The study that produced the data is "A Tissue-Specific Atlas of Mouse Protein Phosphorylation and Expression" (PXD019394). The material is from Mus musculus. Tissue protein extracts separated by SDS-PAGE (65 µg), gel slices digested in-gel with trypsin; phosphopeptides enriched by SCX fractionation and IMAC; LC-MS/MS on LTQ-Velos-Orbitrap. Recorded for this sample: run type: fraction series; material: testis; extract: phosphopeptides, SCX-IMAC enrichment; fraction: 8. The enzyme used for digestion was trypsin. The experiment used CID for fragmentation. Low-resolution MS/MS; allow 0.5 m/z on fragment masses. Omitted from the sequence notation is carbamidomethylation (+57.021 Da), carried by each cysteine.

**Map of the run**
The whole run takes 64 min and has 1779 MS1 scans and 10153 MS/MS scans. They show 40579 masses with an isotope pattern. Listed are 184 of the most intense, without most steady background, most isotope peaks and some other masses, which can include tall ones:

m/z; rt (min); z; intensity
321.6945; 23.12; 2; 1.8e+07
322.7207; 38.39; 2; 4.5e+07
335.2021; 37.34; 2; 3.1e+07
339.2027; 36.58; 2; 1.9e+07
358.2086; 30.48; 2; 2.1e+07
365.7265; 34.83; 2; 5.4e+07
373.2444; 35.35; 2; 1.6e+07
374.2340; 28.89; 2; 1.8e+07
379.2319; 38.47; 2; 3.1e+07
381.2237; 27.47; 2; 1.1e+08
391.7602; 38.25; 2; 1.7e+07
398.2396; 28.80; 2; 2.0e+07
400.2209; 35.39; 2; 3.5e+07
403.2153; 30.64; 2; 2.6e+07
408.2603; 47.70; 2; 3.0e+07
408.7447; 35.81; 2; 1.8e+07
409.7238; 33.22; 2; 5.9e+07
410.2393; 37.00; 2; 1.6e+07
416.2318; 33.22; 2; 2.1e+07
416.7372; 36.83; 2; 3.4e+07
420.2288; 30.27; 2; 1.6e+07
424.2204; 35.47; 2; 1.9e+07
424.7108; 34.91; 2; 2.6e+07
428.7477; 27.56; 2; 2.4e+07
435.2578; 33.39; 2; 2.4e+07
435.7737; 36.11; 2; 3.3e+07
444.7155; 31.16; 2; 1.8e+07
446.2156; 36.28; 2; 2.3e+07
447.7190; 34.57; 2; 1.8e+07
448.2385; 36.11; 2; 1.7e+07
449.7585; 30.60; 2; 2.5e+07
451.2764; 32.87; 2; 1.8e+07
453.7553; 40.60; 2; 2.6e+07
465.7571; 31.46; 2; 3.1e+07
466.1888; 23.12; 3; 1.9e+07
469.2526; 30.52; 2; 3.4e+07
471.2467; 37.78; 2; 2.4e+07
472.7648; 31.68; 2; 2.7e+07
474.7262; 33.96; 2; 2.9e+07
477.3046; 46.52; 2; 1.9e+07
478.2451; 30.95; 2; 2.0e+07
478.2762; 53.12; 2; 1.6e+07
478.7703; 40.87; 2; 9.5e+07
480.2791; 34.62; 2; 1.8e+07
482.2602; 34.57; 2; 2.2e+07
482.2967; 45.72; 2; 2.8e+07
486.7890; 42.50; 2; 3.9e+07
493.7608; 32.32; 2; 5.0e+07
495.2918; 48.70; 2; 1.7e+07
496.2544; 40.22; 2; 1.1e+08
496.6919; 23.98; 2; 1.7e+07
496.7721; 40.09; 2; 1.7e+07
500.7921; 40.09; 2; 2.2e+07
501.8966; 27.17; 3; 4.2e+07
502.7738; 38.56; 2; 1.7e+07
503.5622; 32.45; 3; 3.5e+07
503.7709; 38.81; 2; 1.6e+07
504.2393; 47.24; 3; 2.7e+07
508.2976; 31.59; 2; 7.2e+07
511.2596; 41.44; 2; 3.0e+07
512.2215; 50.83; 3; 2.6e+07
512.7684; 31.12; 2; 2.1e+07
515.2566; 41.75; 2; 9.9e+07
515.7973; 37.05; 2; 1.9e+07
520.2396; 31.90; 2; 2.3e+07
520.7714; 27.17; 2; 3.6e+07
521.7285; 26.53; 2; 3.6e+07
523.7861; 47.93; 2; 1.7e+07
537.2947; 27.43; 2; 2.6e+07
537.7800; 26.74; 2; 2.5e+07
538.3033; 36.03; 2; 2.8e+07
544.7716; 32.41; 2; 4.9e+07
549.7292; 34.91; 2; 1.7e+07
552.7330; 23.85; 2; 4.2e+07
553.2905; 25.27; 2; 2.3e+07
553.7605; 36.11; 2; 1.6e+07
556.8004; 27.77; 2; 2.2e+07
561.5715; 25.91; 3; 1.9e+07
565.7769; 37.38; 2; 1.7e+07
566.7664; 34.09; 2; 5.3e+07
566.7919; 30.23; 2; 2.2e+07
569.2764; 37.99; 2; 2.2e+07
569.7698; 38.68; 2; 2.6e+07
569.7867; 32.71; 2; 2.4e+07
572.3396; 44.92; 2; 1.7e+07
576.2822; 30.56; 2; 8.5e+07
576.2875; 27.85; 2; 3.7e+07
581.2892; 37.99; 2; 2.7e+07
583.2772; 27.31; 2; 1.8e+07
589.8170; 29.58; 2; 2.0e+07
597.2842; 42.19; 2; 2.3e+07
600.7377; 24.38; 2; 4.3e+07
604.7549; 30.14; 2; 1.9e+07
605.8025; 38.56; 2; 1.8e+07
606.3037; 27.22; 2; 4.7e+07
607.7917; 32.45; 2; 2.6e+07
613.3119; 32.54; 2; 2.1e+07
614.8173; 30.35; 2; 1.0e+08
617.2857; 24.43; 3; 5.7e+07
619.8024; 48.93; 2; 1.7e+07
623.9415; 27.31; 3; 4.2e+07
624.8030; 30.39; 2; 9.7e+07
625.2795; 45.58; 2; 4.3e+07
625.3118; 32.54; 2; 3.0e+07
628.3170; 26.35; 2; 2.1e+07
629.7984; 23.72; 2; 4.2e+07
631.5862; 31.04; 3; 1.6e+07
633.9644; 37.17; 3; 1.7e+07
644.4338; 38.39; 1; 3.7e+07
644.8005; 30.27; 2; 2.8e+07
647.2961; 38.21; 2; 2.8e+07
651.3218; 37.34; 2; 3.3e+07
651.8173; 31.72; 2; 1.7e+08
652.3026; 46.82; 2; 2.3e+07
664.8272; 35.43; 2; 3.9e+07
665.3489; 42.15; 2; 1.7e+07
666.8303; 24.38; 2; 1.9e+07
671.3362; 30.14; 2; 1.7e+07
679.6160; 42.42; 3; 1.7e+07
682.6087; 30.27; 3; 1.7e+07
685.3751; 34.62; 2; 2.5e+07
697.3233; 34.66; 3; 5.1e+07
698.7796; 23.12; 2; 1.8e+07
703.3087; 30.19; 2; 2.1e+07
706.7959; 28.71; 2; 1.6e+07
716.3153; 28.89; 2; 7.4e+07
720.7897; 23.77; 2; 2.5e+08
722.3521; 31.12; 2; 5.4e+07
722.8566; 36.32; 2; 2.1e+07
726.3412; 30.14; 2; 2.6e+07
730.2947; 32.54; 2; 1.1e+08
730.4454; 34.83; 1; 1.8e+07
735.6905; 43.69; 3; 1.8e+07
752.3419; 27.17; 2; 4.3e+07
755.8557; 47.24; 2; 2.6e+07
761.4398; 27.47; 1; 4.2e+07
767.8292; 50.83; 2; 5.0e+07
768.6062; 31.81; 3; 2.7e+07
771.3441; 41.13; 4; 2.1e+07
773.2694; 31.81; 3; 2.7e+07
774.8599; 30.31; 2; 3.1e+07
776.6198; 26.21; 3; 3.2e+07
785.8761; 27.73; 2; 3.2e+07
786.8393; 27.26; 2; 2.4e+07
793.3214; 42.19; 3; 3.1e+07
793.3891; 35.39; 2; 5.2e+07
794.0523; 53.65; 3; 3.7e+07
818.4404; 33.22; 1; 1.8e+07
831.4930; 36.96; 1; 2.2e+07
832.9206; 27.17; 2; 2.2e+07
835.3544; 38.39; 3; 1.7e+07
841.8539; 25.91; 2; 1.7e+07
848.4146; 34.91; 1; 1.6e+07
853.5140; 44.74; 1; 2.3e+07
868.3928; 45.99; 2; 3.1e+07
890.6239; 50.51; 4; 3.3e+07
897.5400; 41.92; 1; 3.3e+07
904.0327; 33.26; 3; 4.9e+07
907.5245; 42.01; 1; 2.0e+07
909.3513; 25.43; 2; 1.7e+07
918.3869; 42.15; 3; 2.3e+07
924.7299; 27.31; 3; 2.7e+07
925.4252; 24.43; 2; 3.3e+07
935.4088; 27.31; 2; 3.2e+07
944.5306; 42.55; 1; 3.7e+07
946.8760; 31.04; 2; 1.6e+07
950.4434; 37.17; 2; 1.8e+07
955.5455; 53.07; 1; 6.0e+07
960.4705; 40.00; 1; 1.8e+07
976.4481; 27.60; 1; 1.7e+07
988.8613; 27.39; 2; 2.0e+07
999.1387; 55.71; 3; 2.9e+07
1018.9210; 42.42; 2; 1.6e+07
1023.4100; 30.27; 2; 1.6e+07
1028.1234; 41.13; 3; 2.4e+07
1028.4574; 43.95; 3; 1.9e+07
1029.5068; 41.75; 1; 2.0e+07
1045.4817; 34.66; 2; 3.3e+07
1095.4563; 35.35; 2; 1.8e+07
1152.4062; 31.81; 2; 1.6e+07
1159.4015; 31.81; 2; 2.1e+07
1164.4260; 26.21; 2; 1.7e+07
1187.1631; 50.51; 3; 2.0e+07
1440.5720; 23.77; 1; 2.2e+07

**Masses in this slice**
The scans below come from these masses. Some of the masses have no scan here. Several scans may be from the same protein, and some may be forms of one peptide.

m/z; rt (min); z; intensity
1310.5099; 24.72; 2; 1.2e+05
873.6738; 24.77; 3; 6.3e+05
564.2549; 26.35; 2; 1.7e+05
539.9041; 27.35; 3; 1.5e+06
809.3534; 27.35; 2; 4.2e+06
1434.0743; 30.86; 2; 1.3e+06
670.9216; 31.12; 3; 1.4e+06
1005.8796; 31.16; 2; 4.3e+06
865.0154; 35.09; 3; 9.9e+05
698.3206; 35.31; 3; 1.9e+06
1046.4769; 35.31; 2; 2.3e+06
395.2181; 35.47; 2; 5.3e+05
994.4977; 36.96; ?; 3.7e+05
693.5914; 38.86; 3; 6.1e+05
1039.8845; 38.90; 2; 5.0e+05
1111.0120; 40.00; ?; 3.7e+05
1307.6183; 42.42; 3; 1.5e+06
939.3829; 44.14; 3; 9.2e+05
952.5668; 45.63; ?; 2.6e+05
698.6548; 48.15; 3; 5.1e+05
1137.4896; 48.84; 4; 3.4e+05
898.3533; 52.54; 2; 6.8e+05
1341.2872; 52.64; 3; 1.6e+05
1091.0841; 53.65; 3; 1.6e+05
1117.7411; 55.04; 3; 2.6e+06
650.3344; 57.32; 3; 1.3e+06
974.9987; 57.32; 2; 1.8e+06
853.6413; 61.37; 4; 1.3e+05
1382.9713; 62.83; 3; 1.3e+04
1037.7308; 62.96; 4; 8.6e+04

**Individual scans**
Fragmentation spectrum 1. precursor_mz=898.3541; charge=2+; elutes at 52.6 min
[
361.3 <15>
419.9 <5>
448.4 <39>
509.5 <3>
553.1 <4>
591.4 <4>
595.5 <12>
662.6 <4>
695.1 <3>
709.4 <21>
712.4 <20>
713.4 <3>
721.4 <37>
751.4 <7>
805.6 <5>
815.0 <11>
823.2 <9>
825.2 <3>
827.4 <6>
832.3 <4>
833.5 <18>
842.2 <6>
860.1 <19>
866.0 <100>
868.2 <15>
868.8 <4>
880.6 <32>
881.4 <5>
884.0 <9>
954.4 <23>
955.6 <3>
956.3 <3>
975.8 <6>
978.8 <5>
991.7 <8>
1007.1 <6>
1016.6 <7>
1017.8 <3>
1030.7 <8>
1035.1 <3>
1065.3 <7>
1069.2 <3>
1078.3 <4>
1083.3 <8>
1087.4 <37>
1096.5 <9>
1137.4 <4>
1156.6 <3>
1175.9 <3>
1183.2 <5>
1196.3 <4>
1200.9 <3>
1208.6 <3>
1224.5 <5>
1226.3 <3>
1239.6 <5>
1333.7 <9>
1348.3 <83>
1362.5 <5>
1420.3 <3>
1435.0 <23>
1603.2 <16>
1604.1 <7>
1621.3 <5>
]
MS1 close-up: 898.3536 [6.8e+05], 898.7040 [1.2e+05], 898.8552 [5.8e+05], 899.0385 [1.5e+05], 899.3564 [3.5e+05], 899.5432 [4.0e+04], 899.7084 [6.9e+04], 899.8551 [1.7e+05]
Peak assignments: none made
Candidate peptides: unassigned

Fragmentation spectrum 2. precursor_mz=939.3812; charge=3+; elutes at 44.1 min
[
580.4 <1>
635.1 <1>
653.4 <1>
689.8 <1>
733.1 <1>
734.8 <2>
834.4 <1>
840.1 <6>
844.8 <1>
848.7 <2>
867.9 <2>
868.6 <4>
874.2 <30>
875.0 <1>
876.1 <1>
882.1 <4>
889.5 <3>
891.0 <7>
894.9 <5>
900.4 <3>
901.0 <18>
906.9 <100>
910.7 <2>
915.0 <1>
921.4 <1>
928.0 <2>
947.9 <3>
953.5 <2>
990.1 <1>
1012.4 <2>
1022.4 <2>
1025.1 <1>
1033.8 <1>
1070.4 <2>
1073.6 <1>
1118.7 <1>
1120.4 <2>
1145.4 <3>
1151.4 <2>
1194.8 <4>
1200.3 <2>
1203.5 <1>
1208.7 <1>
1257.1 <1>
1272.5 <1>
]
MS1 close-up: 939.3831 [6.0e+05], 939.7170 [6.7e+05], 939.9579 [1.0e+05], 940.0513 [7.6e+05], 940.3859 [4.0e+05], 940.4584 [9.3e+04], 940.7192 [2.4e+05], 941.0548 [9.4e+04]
Peak assignments: 953.5 (y7); 1120.4 (y8 +S(+79.97)); 1194.8 (y19++); 1022.4 (y8-H3PO4); 1145.4 (y19-H3PO4++); 947.9 (b17-H3PO4++); 906.9 (parent-H3PO4+++)
Candidate peptides:
#1 AEIDSHSFGEKNS(+79.97)TLS(+79.97)EEDYIER	0.45
#2 AEIDSHS(+79.97)FGEKNSTLS(+79.97)EEDYIER	0.15
#3 AEIDSHSFGEKNST(+79.97)LS(+79.97)EEDYIER	0.10
#4 AEIDS(+79.97)HSFGEKNSTLS(+79.97)EEDYIER	0.10
#5 anything else	0.20
Source protein: BCL2/adenovirus E1B 19 kDa protein-interacting protein 3 (Bnip3, O55003)

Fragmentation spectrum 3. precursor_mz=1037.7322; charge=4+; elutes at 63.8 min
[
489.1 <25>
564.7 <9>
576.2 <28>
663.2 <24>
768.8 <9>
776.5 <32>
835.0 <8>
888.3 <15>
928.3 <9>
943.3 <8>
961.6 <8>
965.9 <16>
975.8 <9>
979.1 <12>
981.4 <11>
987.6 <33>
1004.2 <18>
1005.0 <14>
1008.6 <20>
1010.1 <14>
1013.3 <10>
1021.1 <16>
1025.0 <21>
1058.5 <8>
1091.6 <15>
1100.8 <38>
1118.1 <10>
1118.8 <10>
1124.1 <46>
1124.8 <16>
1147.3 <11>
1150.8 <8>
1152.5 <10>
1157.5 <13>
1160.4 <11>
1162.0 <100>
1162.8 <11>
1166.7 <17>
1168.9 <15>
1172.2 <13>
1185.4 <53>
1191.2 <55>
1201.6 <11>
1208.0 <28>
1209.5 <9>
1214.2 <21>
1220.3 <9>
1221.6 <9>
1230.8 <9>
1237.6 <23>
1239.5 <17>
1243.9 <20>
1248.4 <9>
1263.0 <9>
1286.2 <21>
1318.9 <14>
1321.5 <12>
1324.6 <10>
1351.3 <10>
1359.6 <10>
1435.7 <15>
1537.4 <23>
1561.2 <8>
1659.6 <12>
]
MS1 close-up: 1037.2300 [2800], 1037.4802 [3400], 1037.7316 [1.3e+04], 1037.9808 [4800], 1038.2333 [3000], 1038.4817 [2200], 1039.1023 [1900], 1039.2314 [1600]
Peak assignments: 489.1 (y4); 576.2 (y5 +S); 663.2 (y6 +S); 776.5 (y7 +I); 1359.6 (b26++); 987.6 (b28+++ +QL); 1100.8 (b31+++ +IVQ); 1124.1 (b32+++ +A); 1191.2 (b34+++ +IS); 1160.4 (a13); 1162.0 (y21++ or b33+++); 1537.4 (y27++ or b30-H3PO4++)
Candidate peptides:
#1 AASEQQADASGGDS(+79.97)PKDESKPPYSYAQLIVQAISSAQDR picked at isotope +2	0.20
#2 AASEQQADASGGDSPKDES(+79.97)KPPYSYAQLIVQAISSAQDR picked at isotope +2	0.20
#3 AAS(+79.97)EQQADASGGDSPKDESKPPYSYAQLIVQAISSAQDR picked at isotope +2	0.15
#4 AASEQQADAS(+79.97)GGDSPKDESKPPYSYAQLIVQAISSAQDR picked at isotope +2	0.10
#5 anything else	0.35
Source protein: Forkhead box protein K1 (Foxk1, P42128), if the peptide is right

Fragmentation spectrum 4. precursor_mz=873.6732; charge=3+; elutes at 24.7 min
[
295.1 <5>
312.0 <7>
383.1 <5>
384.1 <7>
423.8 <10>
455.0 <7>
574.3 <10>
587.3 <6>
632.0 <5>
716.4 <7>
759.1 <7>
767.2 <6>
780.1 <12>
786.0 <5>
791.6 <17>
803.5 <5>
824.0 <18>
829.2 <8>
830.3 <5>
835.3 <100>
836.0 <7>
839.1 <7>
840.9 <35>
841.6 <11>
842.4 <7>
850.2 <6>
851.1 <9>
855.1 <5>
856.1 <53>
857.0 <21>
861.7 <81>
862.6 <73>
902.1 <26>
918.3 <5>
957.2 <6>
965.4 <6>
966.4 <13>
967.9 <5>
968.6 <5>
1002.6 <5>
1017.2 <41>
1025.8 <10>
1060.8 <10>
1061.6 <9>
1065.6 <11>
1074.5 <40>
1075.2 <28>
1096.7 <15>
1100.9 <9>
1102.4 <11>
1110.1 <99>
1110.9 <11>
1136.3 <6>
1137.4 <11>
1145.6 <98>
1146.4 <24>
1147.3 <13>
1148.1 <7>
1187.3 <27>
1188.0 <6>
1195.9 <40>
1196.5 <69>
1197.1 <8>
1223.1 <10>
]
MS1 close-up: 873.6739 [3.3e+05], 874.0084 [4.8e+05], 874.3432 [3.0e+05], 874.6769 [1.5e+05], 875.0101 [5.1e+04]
Peak assignments: 423.8 (y9++); 574.3 (y12++ +GED); 632.0 (y13++ +D); 780.1 (y15++ +ES(+79.97)); 902.1 (y17++ +DE); 966.4 (y18++ +E); 1017.2 (y19++ +T); 1074.5 (y20++ +D); 1110.1 (y21++ +A); 1145.6 (y22++ +A); 1196.5 (y23++ +T); 587.3 (b6); 965.4 (b17++); 1223.1 (b24++); 967.9 (y19-H3PO4++); 1065.6 (y20-H2O++); 383.1 (b4-H2O); 384.1 (b4-NH3); 716.4 (b14-H3PO4++); 840.9 (parent-H3PO4+++)
Candidate peptides:
#1 NNTAADTEDEES(+79.97)DGEDRGGGTSGVR	0.80
#2 NNTAADTEDEESDGEDRGGGTS(+79.97)GVR	0.10
#3 NNTAADTEDEESDGEDRGGGT(+79.97)SGVR	0.05
Source protein: a variant or close relative of Nipped-B-like protein (Nipbl, Q6KCD5)

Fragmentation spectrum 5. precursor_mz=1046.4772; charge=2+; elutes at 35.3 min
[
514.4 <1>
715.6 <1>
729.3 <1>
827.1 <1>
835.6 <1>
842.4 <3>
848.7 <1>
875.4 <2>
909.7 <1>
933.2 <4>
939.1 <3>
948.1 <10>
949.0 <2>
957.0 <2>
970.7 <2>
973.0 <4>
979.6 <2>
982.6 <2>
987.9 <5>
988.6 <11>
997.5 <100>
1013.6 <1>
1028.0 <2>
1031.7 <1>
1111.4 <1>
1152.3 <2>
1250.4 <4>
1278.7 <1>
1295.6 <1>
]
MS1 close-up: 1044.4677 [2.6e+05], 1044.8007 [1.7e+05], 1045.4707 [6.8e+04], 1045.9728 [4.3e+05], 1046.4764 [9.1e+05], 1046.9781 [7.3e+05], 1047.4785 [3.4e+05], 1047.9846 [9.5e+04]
Peak assignments: 729.3 (y8); 842.4 (y9 +I); 1250.4 (b12); 997.5 (parent-H3PO4++)
Candidate peptides:
#1 S(+79.97)AASREDLAGPDIGASPQGGR	0.45
#2 SAAS(+79.97)REDLAGPDIGASPQGGR	0.40
Source protein: Ras-specific guanine nucleotide-releasing factor RalGPS2 (Ralgps2, Q9ERD6)

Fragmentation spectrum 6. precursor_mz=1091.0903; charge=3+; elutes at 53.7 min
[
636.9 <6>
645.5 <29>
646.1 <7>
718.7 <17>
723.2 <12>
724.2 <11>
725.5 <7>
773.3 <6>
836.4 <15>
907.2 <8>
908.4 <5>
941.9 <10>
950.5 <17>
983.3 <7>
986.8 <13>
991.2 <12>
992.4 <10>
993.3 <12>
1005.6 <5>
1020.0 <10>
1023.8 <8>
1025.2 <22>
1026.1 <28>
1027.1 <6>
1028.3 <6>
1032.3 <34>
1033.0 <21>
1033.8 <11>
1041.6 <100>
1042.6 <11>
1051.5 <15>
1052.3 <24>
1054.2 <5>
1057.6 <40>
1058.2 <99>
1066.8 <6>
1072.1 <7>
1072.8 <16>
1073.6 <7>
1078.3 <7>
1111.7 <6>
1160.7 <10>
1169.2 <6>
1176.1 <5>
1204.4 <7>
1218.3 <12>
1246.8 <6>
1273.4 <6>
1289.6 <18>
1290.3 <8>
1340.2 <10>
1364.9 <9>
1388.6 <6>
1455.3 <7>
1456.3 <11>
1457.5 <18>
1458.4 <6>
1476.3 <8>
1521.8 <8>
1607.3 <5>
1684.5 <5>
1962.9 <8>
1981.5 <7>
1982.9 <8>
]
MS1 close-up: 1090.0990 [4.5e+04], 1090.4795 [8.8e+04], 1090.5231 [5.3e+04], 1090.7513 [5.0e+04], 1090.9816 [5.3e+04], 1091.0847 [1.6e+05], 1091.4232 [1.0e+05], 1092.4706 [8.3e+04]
Peak assignments: 836.4 (y7); 950.5 (y8 +N); 1289.6 (y11 +PEL); 645.5 (y11++); 718.7 (y12++ +F); 1204.4 (y20++); 1078.3 (b9); 1981.5 (b16); 1160.7 (b19++ +PEL); 1218.3 (b20++ +N); 1246.8 (b21++ +G); 1457.5 (b12-H2O); 1111.7 (b19-H3PO4++); 1169.2 (b20-H3PO4++); 1058.2 (parent-H3PO4+++)
Candidate peptides:
#1 WTSDEEDKSS(+79.97)DDDDEFPELNGPFCAER picked at isotope +1	0.35
#2 WTSDEEDKS(+79.97)SDDDDEFPELNGPFCAER picked at isotope +1	0.20
#3 WTS(+79.97)DEEDKSSDDDDEFPELNGPFCAER picked at isotope +1	0.20
#4 WT(+79.97)SDEEDKSSDDDDEFPELNGPFCAER picked at isotope +1	0.10
#5 anything else	0.15
Source protein: Leucine-rich repeat-containing protein 46 (Lrrc46, Q9DAP0), if the peptide is right

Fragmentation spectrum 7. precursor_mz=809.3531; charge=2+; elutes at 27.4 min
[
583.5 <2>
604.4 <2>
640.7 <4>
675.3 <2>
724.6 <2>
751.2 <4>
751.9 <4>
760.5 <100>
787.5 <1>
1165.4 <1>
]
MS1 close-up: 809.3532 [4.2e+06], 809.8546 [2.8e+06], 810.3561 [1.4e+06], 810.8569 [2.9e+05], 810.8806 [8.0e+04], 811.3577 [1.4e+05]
Peak assignments: 604.4 (y5); 640.7 (y11++); 675.3 (y12-H3PO4++); 760.5 (parent-H3PO4++)
Candidate peptides:
#1 VAS(+79.97)DTEDTDRITSK	0.90
Source protein: Arginine-glutamic acid dipeptide repeats protein (Rere, Q80TZ9)

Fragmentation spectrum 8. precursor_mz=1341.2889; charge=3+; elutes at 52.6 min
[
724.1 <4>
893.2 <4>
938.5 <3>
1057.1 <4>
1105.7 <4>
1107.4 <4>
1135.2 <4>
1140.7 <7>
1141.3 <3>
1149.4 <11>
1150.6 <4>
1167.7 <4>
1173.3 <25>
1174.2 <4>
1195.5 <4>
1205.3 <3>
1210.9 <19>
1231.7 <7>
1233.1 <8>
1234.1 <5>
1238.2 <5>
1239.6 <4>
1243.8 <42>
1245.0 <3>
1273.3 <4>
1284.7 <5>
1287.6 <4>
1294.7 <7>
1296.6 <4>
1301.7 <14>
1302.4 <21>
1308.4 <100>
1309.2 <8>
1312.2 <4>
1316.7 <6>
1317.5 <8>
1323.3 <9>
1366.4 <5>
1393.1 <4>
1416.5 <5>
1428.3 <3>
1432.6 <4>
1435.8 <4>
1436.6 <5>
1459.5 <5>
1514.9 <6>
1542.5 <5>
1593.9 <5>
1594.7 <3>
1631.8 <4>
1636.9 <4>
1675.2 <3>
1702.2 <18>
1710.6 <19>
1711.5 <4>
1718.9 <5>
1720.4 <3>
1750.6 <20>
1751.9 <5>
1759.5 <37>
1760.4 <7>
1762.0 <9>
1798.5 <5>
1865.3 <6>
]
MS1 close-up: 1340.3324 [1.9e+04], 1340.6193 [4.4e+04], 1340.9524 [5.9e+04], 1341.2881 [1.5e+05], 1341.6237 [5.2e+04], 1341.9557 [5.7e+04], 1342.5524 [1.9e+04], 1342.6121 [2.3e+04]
Peak assignments: 938.5 (y7); 1149.4 (y9 +PN); 1432.6 (y12 +GPE); 1631.8 (y14 +AQ); 1514.9 (y27++); 1593.9 (y29++ +AS); 1759.5 (y32++ +PFS); 1173.3 (y32+++); 1294.7 (b24++); 1323.3 (b25++ +G); 1762.0 (b33-H3PO4++); 1210.9 (y33+++ or y34-H3PO4+++); 1702.2 (y31-NH3++ or y31-H2O++); 1710.6 (y32-H3PO4++ or y31++); 1750.6 (y32-H2O++ or y32-NH3++); 1308.4 (parent-H3PO4+++)
Candidate peptides:
#1 YEPIPFSASMNESTPTGITDHIAQGPEPNLEES(+79.97)PKR picked at isotope +2	0.65
#2 YEPIPFSASMNESTPTGITDHIAQGPEPN(+0.98)LEES(+79.97)PKR picked at isotope +1	0.10
#3 YEPIPFSASMNESTPTGITDHIAQ(+0.98)GPEPNLEES(+79.97)PKR picked at isotope +1	0.05
#4 anything else	0.20
Source protein: OCIA domain-containing protein 1 (Ociad1, Q9CRD0)

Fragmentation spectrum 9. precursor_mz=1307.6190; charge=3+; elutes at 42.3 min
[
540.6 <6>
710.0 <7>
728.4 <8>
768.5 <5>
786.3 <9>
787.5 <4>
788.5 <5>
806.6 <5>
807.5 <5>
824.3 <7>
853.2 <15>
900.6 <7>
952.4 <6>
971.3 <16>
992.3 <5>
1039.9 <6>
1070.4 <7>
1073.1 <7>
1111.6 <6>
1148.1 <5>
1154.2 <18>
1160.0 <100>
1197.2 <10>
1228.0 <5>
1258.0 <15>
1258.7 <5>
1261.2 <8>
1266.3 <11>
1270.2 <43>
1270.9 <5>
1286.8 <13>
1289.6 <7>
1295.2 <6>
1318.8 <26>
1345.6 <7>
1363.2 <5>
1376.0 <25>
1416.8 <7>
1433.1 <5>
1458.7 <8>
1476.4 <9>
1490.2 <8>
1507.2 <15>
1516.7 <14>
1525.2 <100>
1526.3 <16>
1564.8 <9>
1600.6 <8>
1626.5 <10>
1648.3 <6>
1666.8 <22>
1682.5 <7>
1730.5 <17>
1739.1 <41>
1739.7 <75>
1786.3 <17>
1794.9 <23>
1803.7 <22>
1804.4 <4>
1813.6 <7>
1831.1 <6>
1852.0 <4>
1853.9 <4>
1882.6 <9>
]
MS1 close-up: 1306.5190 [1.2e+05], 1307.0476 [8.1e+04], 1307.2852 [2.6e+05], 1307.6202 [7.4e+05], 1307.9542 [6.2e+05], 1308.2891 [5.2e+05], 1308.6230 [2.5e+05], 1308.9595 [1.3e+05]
Peak assignments: 786.3 (y6); 900.6 (y7 +N); 971.3 (y8 +A); 1270.2 (y22++); 1318.8 (y23++ +P); 1376.0 (y24++ +N); 1525.2 (y27++ +PTT); 1626.5 (y29++ +TT); 1739.7 (y31++ +PE); 1160.0 (y31+++); 1803.7 (y32++ +E); 1197.2 (b22++); 768.5 (y6-H2O); 1261.2 (y22-H2O++); 1730.5 (y31-H2O++); 1794.9 (y32-H2O++); 1154.2 (y31-H2O+++ or y31-NH3+++); 1516.7 (y27-NH3++ or y27-H2O++)
Candidate peptides:
#1 (+43.01)-ATVEPETTPTTNPPPAEEEKTESNQEVANPEHYIK	0.75
#2 anything else	0.25
Source protein: Eukaryotic translation initiation factor 4E (Eif4e, P63073), if the peptide is right

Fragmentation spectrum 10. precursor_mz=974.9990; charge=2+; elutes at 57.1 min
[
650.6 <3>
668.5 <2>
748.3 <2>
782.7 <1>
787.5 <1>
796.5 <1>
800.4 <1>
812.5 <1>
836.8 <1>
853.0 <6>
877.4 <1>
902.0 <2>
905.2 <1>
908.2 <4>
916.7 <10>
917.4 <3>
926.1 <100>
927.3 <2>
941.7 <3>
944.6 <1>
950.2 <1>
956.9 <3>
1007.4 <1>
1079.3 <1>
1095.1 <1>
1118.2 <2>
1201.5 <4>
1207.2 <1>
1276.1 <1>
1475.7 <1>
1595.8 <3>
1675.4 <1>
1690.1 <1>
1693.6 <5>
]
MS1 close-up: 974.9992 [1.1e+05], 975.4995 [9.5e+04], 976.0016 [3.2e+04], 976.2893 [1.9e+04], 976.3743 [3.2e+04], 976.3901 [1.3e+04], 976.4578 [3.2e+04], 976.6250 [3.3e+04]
Peak assignments: 1201.5 (y11); 1693.6 (y15); 1595.8 (y15-H3PO4); 916.7 (y16-H2O++); 908.2 (b9-H3PO4); 853.0 (b16-H3PO4++); 926.1 (parent-H3PO4++)
Candidate peptides:
#1 VRPLS(+79.97)DGNSPWSSLLIK	0.50
#2 VRPLSDGNS(+79.97)PWSSLLIK	0.35
#3 anything else	0.15
Source protein: Mitogen-activated protein kinase kinase kinase 21 (Map3k21, Q8VDG6)

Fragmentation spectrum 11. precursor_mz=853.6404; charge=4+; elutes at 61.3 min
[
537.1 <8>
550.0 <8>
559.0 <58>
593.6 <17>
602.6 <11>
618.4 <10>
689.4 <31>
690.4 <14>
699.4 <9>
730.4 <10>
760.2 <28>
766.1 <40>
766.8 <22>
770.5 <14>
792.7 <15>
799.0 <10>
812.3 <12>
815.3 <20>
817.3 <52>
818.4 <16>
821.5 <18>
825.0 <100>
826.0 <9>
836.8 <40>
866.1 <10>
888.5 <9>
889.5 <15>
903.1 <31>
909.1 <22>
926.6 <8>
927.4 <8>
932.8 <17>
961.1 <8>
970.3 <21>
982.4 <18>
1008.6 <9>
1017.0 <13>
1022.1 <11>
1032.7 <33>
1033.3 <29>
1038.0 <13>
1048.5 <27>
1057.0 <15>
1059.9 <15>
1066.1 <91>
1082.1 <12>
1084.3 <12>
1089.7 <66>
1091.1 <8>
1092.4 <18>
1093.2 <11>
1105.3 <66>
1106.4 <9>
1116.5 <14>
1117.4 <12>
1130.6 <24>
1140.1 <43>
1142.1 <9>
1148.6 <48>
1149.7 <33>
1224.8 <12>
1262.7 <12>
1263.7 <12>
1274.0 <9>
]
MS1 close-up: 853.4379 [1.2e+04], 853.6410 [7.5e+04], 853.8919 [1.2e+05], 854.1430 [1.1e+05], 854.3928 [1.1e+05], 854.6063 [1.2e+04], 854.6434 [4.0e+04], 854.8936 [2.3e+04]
Peak assignments: 618.4 (y5); 689.4 (y6 +A); 817.3 (y7 +Q); 888.5 (y8 +A); 1116.5 (y10 +PM); 559.0 (y10++); 1017.0 (y17++); 1140.1 (y19++ +FV); 1148.6 (b19++); 1091.1 (y19-H3PO4++); 766.1 (b19+++ or b20-H3PO4+++); 1262.7 (b21++ or b11-H2O); 690.4 (y6 isotope); 818.4 (y7 isotope); 1117.4 (y10 isotope)
Candidate peptides:
#1 GQLSDDEKFLFVDKNFMNS(+79.97)PMAQADWVAK	0.80
#2 GQLS(+79.97)DDEKFLFVDKNFMNSPMAQADWVAK	0.20
Source protein: Myosin-11 (Myh11, O08638)

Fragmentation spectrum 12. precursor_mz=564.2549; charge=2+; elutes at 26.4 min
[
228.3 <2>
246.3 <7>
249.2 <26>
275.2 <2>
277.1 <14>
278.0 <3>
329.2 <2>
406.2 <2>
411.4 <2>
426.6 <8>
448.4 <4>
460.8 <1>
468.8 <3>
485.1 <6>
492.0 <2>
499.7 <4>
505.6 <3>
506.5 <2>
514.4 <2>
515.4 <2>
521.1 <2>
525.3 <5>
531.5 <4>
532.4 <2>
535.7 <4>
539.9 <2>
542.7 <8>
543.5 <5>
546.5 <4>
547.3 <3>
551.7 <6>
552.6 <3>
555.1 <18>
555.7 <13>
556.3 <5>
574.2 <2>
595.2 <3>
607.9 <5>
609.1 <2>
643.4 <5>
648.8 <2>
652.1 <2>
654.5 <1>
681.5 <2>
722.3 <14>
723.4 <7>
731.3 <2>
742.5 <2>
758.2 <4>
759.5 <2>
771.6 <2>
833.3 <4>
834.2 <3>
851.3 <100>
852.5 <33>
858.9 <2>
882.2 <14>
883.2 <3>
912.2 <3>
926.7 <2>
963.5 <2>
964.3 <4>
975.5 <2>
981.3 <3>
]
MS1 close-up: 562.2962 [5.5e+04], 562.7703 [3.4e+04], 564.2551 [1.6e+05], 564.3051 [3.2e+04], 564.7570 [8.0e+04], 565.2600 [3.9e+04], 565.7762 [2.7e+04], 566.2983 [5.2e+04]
Peak assignments: 246.3 (y2 +VK); 722.3 (y6); 851.3 (y7 +E); 277.1 (b2 +YI); 406.2 (b3 +E); 882.2 (b7); 981.3 (b8 +V); 833.3 (y7-H2O); 249.2 (a2); 555.1 (parent-H2O++); 723.4 (y6 isotope); 852.5 (y7 isotope); 883.2 (b7 isotope)
Candidate peptides:
#1 YIENCSDVK	0.99
Source protein: Sperm-associated antigen 1 (Spag1, Q80ZX8)

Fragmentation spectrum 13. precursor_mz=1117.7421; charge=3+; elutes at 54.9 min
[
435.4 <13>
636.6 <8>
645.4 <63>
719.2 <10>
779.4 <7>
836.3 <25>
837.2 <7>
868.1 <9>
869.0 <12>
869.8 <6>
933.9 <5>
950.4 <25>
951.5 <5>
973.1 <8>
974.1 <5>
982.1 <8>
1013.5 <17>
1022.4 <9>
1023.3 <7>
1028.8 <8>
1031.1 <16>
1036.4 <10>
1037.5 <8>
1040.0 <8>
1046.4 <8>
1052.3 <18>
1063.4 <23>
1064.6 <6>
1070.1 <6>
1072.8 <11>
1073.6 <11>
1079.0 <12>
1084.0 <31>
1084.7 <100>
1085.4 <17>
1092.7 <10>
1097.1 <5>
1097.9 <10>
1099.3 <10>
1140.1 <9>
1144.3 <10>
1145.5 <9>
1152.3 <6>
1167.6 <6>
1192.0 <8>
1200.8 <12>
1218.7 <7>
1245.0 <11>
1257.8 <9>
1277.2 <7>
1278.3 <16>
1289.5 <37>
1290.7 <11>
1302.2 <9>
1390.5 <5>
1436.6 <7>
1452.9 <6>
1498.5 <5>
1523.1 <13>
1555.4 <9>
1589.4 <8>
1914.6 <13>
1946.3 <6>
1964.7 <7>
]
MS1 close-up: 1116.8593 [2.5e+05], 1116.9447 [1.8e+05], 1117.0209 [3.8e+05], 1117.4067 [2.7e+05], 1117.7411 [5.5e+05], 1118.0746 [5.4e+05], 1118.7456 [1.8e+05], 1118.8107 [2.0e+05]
Peak assignments: 779.4 (y6); 836.3 (y7 +G); 950.4 (y8 +N); 1063.4 (y9 +L); 1289.5 (y11 +PE); 645.4 (y11++); 1436.6 (y12 +F); 1013.5 (y17++); 1097.1 (y18++ +S(+79.97)); 1555.4 (b12); 1914.6 (b15 +DDE); 1144.3 (b18++ +FPE); 1200.8 (b19++ +L); 1257.8 (b20++ +N); 1046.4 (y9-NH3); 1523.1 (y25-H2O++); 982.1 (b16-H3PO4++); 1022.4 (b16-H2O++); 1152.3 (b19-H3PO4++); 1192.0 (b19-H2O++); 1031.1 (b16++ or b17-H3PO4++); 1084.7 (parent-H3PO4+++); 837.2 (y7 isotope); 951.5 (y8 isotope)
Candidate peptides:
#1 WTS(+79.97)DEEDKSS(+79.97)DDDDEFPELNGPFCAER picked at isotope +1	0.25
#2 WTS(+79.97)DEEDKS(+79.97)SDDDDEFPELNGPFCAER picked at isotope +1	0.20
#3 WT(+79.97)S(+79.97)DEEDKSSDDDDEFPELNGPFCAER picked at isotope +1	0.15
#4 WT(+79.97)SDEEDKSS(+79.97)DDDDEFPELNGPFCAER picked at isotope +1	0.10
#5 anything else	0.30
Source protein: Leucine-rich repeat-containing protein 46 (Lrrc46, Q9DAP0), if the peptide is right

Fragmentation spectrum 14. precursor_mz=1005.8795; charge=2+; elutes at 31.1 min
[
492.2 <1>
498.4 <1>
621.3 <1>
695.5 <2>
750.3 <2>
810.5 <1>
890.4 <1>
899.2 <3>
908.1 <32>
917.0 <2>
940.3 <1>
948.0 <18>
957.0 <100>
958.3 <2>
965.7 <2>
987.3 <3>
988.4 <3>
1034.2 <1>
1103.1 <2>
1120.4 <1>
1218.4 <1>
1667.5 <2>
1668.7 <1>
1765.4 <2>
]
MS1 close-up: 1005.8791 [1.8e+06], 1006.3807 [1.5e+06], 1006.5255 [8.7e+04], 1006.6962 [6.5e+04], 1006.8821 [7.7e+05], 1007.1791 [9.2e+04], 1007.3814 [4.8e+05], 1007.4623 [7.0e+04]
Peak assignments: 492.2 (y4); 621.3 (y5 +E); 750.3 (y6 +E); 908.1 (b7); 1120.4 (y10-H3PO4); 695.5 (b6-H3PO4); 810.5 (b7-H3PO4); 890.4 (b7-H2O); 1667.5 (b14-H3PO4); 948.0 (y8-H3PO4 or b8-NH3); 957.0 (parent-H3PO4++); 1668.7 (b14-H3PO4 isotope)
Candidate peptides:
#1 RVIENT(+79.97)DGS(+79.97)EEEMDAR	0.99
Source protein: Myosin-11 (Myh11, O08638)

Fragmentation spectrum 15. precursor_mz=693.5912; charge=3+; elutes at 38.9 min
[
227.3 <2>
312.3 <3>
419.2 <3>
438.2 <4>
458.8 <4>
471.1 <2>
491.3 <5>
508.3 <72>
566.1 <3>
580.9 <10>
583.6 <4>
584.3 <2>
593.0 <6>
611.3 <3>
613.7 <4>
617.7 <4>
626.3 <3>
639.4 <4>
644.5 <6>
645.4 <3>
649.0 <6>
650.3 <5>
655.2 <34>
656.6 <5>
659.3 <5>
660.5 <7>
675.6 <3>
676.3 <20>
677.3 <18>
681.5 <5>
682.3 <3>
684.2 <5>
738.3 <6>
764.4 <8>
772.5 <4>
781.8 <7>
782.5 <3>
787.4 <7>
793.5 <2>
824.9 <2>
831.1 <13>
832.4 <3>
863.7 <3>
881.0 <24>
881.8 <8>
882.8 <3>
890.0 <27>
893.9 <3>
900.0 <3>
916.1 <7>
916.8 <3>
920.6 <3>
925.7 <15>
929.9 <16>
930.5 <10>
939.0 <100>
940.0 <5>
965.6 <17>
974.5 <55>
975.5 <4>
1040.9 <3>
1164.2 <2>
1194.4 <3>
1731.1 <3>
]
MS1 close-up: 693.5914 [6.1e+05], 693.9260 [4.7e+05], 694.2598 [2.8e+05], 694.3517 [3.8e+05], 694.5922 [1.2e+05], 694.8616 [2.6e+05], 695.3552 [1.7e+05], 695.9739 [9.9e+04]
Peak assignments: 438.2 (y3 +YKK); 458.8 (y7++); 580.9 (y9++ +ED); 787.4 (y12++ +S(+79.97)MD); 831.1 (y13++ +S); 939.0 (y15++ +DT); 974.5 (y16++ +A); 419.2 (b4); 738.3 (y12-H3PO4++); 781.8 (y13-H3PO4++); 832.4 (y14-H3PO4++); 890.0 (y15-H3PO4++); 929.9 (y15-H2O++); 925.7 (y16-H3PO4++); 965.6 (y16-H2O++); 655.2 (b6-H2O); 772.5 (b14-H3PO4++); 893.9 (b15-H2O++)
Candidate peptides:
#1 MADTSS(+79.97)MDEDFESDYKK	0.95
Source protein: Ubiquitin carboxyl-terminal hydrolase 32 (Usp32, F8VPZ3)

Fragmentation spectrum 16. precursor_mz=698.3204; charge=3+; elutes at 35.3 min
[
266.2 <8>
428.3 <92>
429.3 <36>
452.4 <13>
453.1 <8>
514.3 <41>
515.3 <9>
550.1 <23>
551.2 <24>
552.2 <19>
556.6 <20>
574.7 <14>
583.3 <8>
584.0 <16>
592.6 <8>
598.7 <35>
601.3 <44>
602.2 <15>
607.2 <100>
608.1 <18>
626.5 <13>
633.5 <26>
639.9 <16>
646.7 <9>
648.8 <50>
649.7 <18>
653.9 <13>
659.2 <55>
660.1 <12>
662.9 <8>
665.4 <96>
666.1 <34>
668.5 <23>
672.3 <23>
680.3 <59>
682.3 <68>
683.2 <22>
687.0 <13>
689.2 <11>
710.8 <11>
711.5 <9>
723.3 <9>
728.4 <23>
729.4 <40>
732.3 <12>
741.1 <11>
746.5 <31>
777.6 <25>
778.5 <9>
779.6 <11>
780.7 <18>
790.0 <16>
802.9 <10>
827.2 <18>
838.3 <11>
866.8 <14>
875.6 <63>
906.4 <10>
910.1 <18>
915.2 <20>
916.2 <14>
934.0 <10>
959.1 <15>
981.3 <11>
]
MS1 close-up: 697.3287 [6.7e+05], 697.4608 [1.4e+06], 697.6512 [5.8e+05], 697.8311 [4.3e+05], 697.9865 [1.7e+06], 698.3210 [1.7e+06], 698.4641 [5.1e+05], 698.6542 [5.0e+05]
Peak assignments: 514.3 (y5); 601.3 (y6 +S); 672.3 (y7 +A); 729.4 (y8 +G); 648.8 (y14++); 710.8 (b14++); 746.5 (b15++ +A); 790.0 (b16++ +S); 633.5 (b13-H3PO4++); 741.1 (b16-H3PO4++); 682.3 (b13++ or b6); 665.4 (parent-H3PO4+++); 515.3 (y5 isotope); 602.2 (y6 isotope)
Candidate peptides:
#1 S(+79.97)AASREDLAGPDIGASPQGGR picked at isotope +1	0.50
#2 SAAS(+79.97)REDLAGPDIGASPQGGR picked at isotope +1	0.45
Source protein: Ras-specific guanine nucleotide-releasing factor RalGPS2 (Ralgps2, Q9ERD6)

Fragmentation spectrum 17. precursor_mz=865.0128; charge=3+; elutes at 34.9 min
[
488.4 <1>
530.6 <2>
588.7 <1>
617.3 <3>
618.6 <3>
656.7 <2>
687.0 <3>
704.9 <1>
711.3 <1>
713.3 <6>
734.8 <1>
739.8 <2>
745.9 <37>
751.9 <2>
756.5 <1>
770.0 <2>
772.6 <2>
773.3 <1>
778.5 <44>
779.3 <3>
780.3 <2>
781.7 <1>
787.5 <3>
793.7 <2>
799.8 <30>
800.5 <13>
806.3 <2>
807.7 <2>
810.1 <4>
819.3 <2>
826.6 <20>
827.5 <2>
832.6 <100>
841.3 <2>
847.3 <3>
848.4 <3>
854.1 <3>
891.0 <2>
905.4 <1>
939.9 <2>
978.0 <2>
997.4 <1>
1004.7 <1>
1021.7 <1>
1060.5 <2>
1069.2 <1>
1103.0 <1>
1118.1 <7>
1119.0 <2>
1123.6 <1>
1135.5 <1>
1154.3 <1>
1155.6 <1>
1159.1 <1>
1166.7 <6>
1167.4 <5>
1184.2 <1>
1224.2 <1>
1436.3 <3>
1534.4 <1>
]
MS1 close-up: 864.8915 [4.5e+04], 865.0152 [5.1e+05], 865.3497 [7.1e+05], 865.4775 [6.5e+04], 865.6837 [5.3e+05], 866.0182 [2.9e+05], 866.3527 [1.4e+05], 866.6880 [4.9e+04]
Peak assignments: 617.3 (y5); 787.5 (y7 +AV); 530.6 (y10++ +SGK); 687.0 (y13-H3PO4++); 1436.3 (b12-H3PO4); 939.9 (b17-H3PO4++); 778.5 (y20+++ or b20+++); 832.6 (parent-H3PO4+++)
Candidate peptides:
#1 LFPACHDS(+79.97)DES(+79.97)DSGKAVEVQNK	0.55
#2 LFPACHDS(+79.97)DESDS(+79.97)GKAVEVQNK	0.20
#3 LFPACHDSDES(+79.97)DS(+79.97)GKAVEVQNK	0.20
Source protein: DNA (cytosine-5)-methyltransferase 3A (Dnmt3a, O88508)

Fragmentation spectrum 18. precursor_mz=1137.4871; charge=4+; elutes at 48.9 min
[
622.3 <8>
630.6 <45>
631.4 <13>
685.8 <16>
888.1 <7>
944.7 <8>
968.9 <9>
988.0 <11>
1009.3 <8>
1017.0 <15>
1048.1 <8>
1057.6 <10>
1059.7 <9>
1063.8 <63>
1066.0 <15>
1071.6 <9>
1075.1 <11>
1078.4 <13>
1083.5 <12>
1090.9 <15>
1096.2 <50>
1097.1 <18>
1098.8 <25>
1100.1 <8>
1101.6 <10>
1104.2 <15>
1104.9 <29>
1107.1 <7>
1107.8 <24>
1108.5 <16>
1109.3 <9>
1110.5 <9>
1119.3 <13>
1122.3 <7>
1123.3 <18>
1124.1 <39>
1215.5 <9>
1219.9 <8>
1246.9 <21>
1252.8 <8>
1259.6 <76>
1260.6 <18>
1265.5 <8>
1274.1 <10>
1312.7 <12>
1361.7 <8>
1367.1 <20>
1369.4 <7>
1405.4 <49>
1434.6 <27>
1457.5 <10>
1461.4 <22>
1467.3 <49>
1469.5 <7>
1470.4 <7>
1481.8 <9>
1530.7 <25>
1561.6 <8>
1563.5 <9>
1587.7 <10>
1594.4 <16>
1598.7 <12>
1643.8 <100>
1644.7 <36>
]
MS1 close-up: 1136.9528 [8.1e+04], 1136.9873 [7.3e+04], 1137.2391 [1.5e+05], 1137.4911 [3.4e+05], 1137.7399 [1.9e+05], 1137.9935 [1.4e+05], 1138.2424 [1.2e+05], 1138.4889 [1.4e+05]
Peak assignments: 1259.6 (y10); 630.6 (y10++); 1009.3 (y17++); 1066.0 (y26+++); 1059.7 (b18++); 1265.5 (b21++ +S(+79.97)DE); 1643.8 (b28++); 1467.3 (b37+++); 1252.8 (y32-H3PO4+++); 1063.8 (b28-H3PO4+++); 1096.2 (b28+++ or b29-H3PO4+++); 1260.6 (y10 isotope)
Candidate peptides:
#1 LKYGTELNQGDMKPPS(+79.97)YDS(+79.97)DEGNETEVQPQQNSQLMWK picked at isotope +2	0.15
#2 LKYGT(+79.97)ELNQGDMKPPSYDS(+79.97)DEGNETEVQPQQNSQLMWK picked at isotope +2	0.05
#3 LKYGTELNQGDMKPPS(+79.97)YDSDEGNET(+79.97)EVQPQQNSQLMWK picked at isotope +2	0.05
#4 LKYGT(+79.97)ELNQGDMKPPS(+79.97)YDSDEGNETEVQPQQNSQLMWK picked at isotope +2	0.05
#5 anything else	0.70
Source protein: Striatin (Strn, O55106), if the peptide is right

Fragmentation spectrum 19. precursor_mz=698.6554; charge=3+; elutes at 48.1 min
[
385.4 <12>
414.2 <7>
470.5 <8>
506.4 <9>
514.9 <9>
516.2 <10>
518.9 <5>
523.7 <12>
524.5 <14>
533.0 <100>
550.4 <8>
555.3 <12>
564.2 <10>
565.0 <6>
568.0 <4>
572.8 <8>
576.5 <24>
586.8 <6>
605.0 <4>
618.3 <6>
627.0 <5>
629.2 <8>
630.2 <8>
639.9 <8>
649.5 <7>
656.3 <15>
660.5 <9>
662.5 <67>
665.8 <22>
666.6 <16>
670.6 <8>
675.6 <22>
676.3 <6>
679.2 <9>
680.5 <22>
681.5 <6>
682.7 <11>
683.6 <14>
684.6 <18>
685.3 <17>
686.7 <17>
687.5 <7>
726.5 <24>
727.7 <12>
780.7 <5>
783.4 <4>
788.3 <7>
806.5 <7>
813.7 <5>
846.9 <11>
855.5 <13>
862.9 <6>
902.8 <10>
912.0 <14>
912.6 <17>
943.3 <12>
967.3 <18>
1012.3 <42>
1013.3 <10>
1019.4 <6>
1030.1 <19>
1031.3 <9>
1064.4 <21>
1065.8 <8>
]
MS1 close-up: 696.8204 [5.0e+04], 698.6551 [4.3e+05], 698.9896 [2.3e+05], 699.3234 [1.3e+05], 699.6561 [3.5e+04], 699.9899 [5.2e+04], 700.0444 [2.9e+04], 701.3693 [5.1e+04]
Peak assignments: 516.2 (y4); 629.2 (y5 +L); 967.3 (y9); 1064.4 (y10 +P); 533.0 (y10++); 576.5 (y11++ +S); 656.3 (y12++ +C); 783.4 (b7); 943.3 (b8 +C); 1030.1 (b9 +S); 564.2 (b10++ +P); 855.5 (b16++); 912.0 (b17++ +L); 1012.3 (b9-H2O); 780.7 (b15-H2O++); 806.5 (b16-H3PO4++); 862.9 (b17-H3PO4++); 684.6 (b13++ or b14-H3PO4++); 1013.3 (b9-H2O isotope)
Candidate peptides:
#1 RSSDS(+79.97)GLCSPPGSPLMLPR	0.35
#2 RSS(+79.97)DSGLCSPPGSPLMLPR	0.35
#3 RS(+79.97)SDSGLCSPPGSPLMLPR	0.30
Source protein: Mitogen-activated protein kinase kinase kinase 21 (Map3k21, Q8VDG6)

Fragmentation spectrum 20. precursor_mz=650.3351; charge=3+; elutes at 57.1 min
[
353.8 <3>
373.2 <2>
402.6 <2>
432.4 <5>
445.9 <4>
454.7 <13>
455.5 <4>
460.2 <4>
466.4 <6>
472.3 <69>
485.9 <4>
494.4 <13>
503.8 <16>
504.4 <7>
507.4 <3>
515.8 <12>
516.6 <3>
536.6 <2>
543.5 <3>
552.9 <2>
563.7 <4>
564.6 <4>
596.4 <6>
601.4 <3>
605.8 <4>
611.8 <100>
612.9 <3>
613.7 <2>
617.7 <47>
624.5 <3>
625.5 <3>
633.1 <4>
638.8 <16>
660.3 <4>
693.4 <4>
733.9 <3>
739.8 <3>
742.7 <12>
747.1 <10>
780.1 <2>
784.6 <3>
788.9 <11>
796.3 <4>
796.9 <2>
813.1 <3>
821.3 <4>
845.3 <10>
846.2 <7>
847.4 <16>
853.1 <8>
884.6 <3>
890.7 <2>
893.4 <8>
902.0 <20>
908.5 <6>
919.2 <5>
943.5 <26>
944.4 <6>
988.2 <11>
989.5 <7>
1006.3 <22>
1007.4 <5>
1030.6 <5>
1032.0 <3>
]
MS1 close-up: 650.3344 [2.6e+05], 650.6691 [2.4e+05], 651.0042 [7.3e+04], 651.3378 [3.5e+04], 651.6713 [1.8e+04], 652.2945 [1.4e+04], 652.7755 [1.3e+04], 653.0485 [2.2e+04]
Peak assignments: 373.2 (y3 +LIK); 660.3 (y6 +SSL); 943.5 (y8 +PW); 472.3 (y8++); 1030.6 (y9 +S); 515.8 (y9++); 601.4 (y11++ +GN); 742.7 (y13++ +S(+79.97)D); 847.4 (y15++ +PL); 919.2 (b8); 1006.3 (b9 +S); 503.8 (b9++); 788.9 (b14++); 845.3 (b15++ +L); 902.0 (b16++ +I); 821.3 (b8-H3PO4); 454.7 (b9-H3PO4++); 596.4 (b11-H3PO4++); 739.8 (b14-H3PO4++); 796.3 (b15-H3PO4++); 853.1 (b16-H3PO4++); 617.7 (parent-H3PO4+++); 944.4 (y8 isotope); 1007.4 (b9 isotope)
Candidate peptides:
#1 VRPLS(+79.97)DGNSPWSSLLIK	0.99
Source protein: Mitogen-activated protein kinase kinase kinase 21 (Map3k21, Q8VDG6)

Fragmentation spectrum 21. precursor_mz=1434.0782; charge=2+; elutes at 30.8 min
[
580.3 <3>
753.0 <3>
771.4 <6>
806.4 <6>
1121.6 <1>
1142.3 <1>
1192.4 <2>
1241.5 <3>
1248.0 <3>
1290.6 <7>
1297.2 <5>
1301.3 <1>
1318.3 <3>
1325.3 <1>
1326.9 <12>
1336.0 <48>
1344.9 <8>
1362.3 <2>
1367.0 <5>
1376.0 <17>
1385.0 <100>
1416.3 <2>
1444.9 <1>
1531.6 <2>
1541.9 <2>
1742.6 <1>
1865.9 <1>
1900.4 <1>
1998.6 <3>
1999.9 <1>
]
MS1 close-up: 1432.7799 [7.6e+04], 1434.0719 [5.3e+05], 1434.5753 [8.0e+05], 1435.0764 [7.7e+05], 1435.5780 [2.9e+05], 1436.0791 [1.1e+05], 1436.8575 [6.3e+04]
Peak assignments: 580.3 (y6); 806.4 (y8 +PE); 1318.3 (y12); 1742.6 (y16); 1290.6 (y24++); 771.4 (b7); 1998.6 (y20-H3PO4); 1241.5 (y24-H3PO4++); 1531.6 (b15-H2O); 1385.0 (parent-H3PO4++)
Candidate peptides:
#1 SAEPTREPGAEAES(+79.97)GSES(+79.97)EPEPGPGPR	0.40
#2 SAEPTREPGAEAES(+79.97)GS(+79.97)ESEPEPGPGPR	0.30
#3 SAEPTREPGAEAESGS(+79.97)ES(+79.97)EPEPGPGPR	0.15
Source protein: Protein unc-119 homolog A (Unc119, Q9Z2R6)

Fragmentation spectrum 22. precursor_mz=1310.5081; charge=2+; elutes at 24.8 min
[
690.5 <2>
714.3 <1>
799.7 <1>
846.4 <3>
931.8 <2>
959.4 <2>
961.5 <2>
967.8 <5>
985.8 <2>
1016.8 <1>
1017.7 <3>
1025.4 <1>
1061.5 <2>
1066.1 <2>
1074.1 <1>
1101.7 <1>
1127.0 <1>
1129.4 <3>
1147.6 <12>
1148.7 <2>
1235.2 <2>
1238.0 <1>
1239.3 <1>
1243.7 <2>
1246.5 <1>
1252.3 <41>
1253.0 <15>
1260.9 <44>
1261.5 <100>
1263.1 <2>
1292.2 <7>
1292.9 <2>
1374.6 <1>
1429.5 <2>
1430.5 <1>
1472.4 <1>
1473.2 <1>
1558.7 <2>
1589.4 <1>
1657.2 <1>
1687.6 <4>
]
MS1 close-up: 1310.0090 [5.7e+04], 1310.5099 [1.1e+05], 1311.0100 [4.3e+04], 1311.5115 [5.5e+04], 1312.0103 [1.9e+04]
Peak assignments: 846.4 (y9); 961.5 (y10 +D); 1147.6 (y12 +GE); 1687.6 (y16); 1253.0 (y24++); 1129.4 (y12-H2O); 967.8 (y19-H3PO4++); 1374.6 (b13-H3PO4); 1260.9 (parent-H3PO4++); 1148.7 (y12 isotope)
Candidate peptides:
#1 NNTAADTEDEES(+79.97)DGEDRGGGTSGVR picked at isotope +1	0.85
#2 anything else	0.15
Source protein: a variant or close relative of Nipped-B-like protein (Nipbl, Q6KCD5)

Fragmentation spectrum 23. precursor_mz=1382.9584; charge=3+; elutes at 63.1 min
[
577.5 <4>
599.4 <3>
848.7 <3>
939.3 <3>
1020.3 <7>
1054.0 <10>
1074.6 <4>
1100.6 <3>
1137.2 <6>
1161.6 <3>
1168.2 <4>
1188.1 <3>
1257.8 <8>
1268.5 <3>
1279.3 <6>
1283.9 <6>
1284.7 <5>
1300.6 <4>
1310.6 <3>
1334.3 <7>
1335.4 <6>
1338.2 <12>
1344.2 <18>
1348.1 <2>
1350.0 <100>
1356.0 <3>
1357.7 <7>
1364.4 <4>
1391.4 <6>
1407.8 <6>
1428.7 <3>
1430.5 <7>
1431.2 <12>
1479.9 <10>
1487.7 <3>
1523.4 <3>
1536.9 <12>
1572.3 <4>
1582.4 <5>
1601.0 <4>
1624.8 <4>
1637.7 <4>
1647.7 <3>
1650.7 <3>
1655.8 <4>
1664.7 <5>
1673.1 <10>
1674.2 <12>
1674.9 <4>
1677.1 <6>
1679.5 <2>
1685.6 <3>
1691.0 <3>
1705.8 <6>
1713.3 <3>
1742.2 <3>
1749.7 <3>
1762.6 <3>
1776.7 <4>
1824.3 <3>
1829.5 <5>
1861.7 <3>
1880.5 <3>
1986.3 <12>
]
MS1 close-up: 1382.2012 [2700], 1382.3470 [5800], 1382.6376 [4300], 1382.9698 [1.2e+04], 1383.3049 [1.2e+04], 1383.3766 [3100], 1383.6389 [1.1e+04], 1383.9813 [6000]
Peak assignments: 1074.6 (y10); 1300.6 (y12 +LI); 1428.7 (y13 +Q); 1054.0 (y19++); 1161.6 (y21++ +SK); 1479.9 (y26++); 1637.7 (y30++); 1673.1 (y31++ +A); 1536.9 (b29++); 1829.5 (b35++); 1986.3 (b38++ +AQD); 1310.6 (b26-H3PO4++); 1431.2 (b28-H3PO4++); 1487.7 (b29-H3PO4++); 1350.0 (parent-H3PO4+++)
Candidate peptides:
#1 AASEQQADASGGDS(+79.97)PKDESKPPYSYAQLIVQAISSAQDR picked at isotope +1	0.40
#2 AASEQQADAS(+79.97)GGDSPKDESKPPYSYAQLIVQAISSAQDR picked at isotope +1	0.40
#3 AAS(+79.97)EQQADASGGDSPKDESKPPYSYAQLIVQAISSAQDR picked at isotope +1	0.05
#4 anything else	0.15
Source protein: Forkhead box protein K1 (Foxk1, P42128)

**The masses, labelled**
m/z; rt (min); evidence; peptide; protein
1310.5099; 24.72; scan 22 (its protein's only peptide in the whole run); NNTAADTEDEES(+79.97)DGEDRGGGTSGVR picked at isotope +1; a variant or close relative of Nipbl (rests on one peptide)
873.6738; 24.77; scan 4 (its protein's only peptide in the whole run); NNTAADTEDEES(+79.97)DGEDRGGGTSGVR (site uncertain); a variant or close relative of Nipbl (rests on one peptide)
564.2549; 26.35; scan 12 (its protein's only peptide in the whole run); YIENCSDVK; Spag1 (rests on one peptide)
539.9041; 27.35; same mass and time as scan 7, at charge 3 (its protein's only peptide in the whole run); VAS(+79.97)DTEDTDRITSK; Rere (rests on one peptide)
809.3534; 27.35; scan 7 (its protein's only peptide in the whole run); VAS(+79.97)DTEDTDRITSK; Rere (rests on one peptide)
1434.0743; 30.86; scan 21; SAEPTREPGAEAES(+79.97)GSES(+79.97)EPEPGPGPR (site uncertain); Unc119
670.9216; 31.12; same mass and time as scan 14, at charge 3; RVIENT(+79.97)DGS(+79.97)EEEMDAR; Myh11
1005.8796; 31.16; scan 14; RVIENT(+79.97)DGS(+79.97)EEEMDAR; Myh11
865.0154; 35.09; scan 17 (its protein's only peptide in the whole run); LFPACHDS(+79.97)DES(+79.97)DSGKAVEVQNK (site uncertain); Dnmt3a (rests on one peptide)
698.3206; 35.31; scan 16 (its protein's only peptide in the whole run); S(+79.97)AASREDLAGPDIGASPQGGR picked at isotope +1 (site uncertain); Ralgps2 (rests on one peptide)
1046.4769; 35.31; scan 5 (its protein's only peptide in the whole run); S(+79.97)AASREDLAGPDIGASPQGGR (site uncertain); Ralgps2 (rests on one peptide)
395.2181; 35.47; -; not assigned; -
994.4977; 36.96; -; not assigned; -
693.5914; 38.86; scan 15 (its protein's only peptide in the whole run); MADTSS(+79.97)MDEDFESDYKK; Usp32 (rests on one peptide)
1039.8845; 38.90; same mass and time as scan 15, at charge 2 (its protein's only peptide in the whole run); MADTSS(+79.97)MDEDFESDYKK; Usp32 (rests on one peptide)
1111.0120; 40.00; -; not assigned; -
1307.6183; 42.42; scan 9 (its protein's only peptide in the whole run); (+43.01)-ATVEPETTPTTNPPPAEEEKTESNQEVANPEHYIK (uncertain); Eif4e, if the peptide is right (rests on one peptide)
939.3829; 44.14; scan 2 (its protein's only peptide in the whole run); AEIDSHSFGEKNS(+79.97)TLS(+79.97)EEDYIER (site uncertain); Bnip3 (rests on one peptide)
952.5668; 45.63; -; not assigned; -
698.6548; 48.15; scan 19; RSSDS(+79.97)GLCSPPGSPLMLPR (site uncertain); Map3k21
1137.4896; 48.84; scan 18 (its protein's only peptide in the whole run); LKYGTELNQGDMKPPS(+79.97)YDS(+79.97)DEGNETEVQPQQNSQLMWK picked at isotope +2 (only a guess); Strn, if the peptide is right (rests on one peptide)
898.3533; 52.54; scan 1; not assigned; -
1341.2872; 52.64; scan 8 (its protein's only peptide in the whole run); YEPIPFSASMNESTPTGITDHIAQGPEPNLEES(+79.97)PKR picked at isotope +2 (uncertain); Ociad1 (rests on one peptide)
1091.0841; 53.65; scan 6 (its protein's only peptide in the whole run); WTSDEEDKSS(+79.97)DDDDEFPELNGPFCAER picked at isotope +1 (only a guess); Lrrc46, if the peptide is right (rests on one peptide)
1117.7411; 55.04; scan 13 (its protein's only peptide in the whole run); WTS(+79.97)DEEDKSS(+79.97)DDDDEFPELNGPFCAER picked at isotope +1 (only a guess); Lrrc46, if the peptide is right (rests on one peptide)
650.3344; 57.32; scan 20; VRPLS(+79.97)DGNSPWSSLLIK; Map3k21
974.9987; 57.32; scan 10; VRPLS(+79.97)DGNSPWSSLLIK (site uncertain); Map3k21
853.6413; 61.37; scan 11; GQLSDDEKFLFVDKNFMNS(+79.97)PMAQADWVAK (site uncertain); Myh11
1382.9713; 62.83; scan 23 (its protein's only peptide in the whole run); AASEQQADASGGDS(+79.97)PKDESKPPYSYAQLIVQAISSAQDR picked at isotope +1 (site uncertain); Foxk1 (rests on one peptide)
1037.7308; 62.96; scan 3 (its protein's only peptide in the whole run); AASEQQADASGGDS(+79.97)PKDESKPPYSYAQLIVQAISSAQDR picked at isotope +2 (only a guess); Foxk1, if the peptide is right (rests on one peptide)

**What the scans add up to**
- Scans 10, 19 and 20: 2 peptides of Mitogen-activated protein kinase kinase kinase 21 (Map3k21, Q8VDG6). These scans cover residues 519-537 and 594-610 of its 1002 residues.
- Scans 11 and 14: 2 peptides of Myosin-11 (Myh11, O08638). These scans cover residues 5-33 and 1946-1961 of its 1972 residues.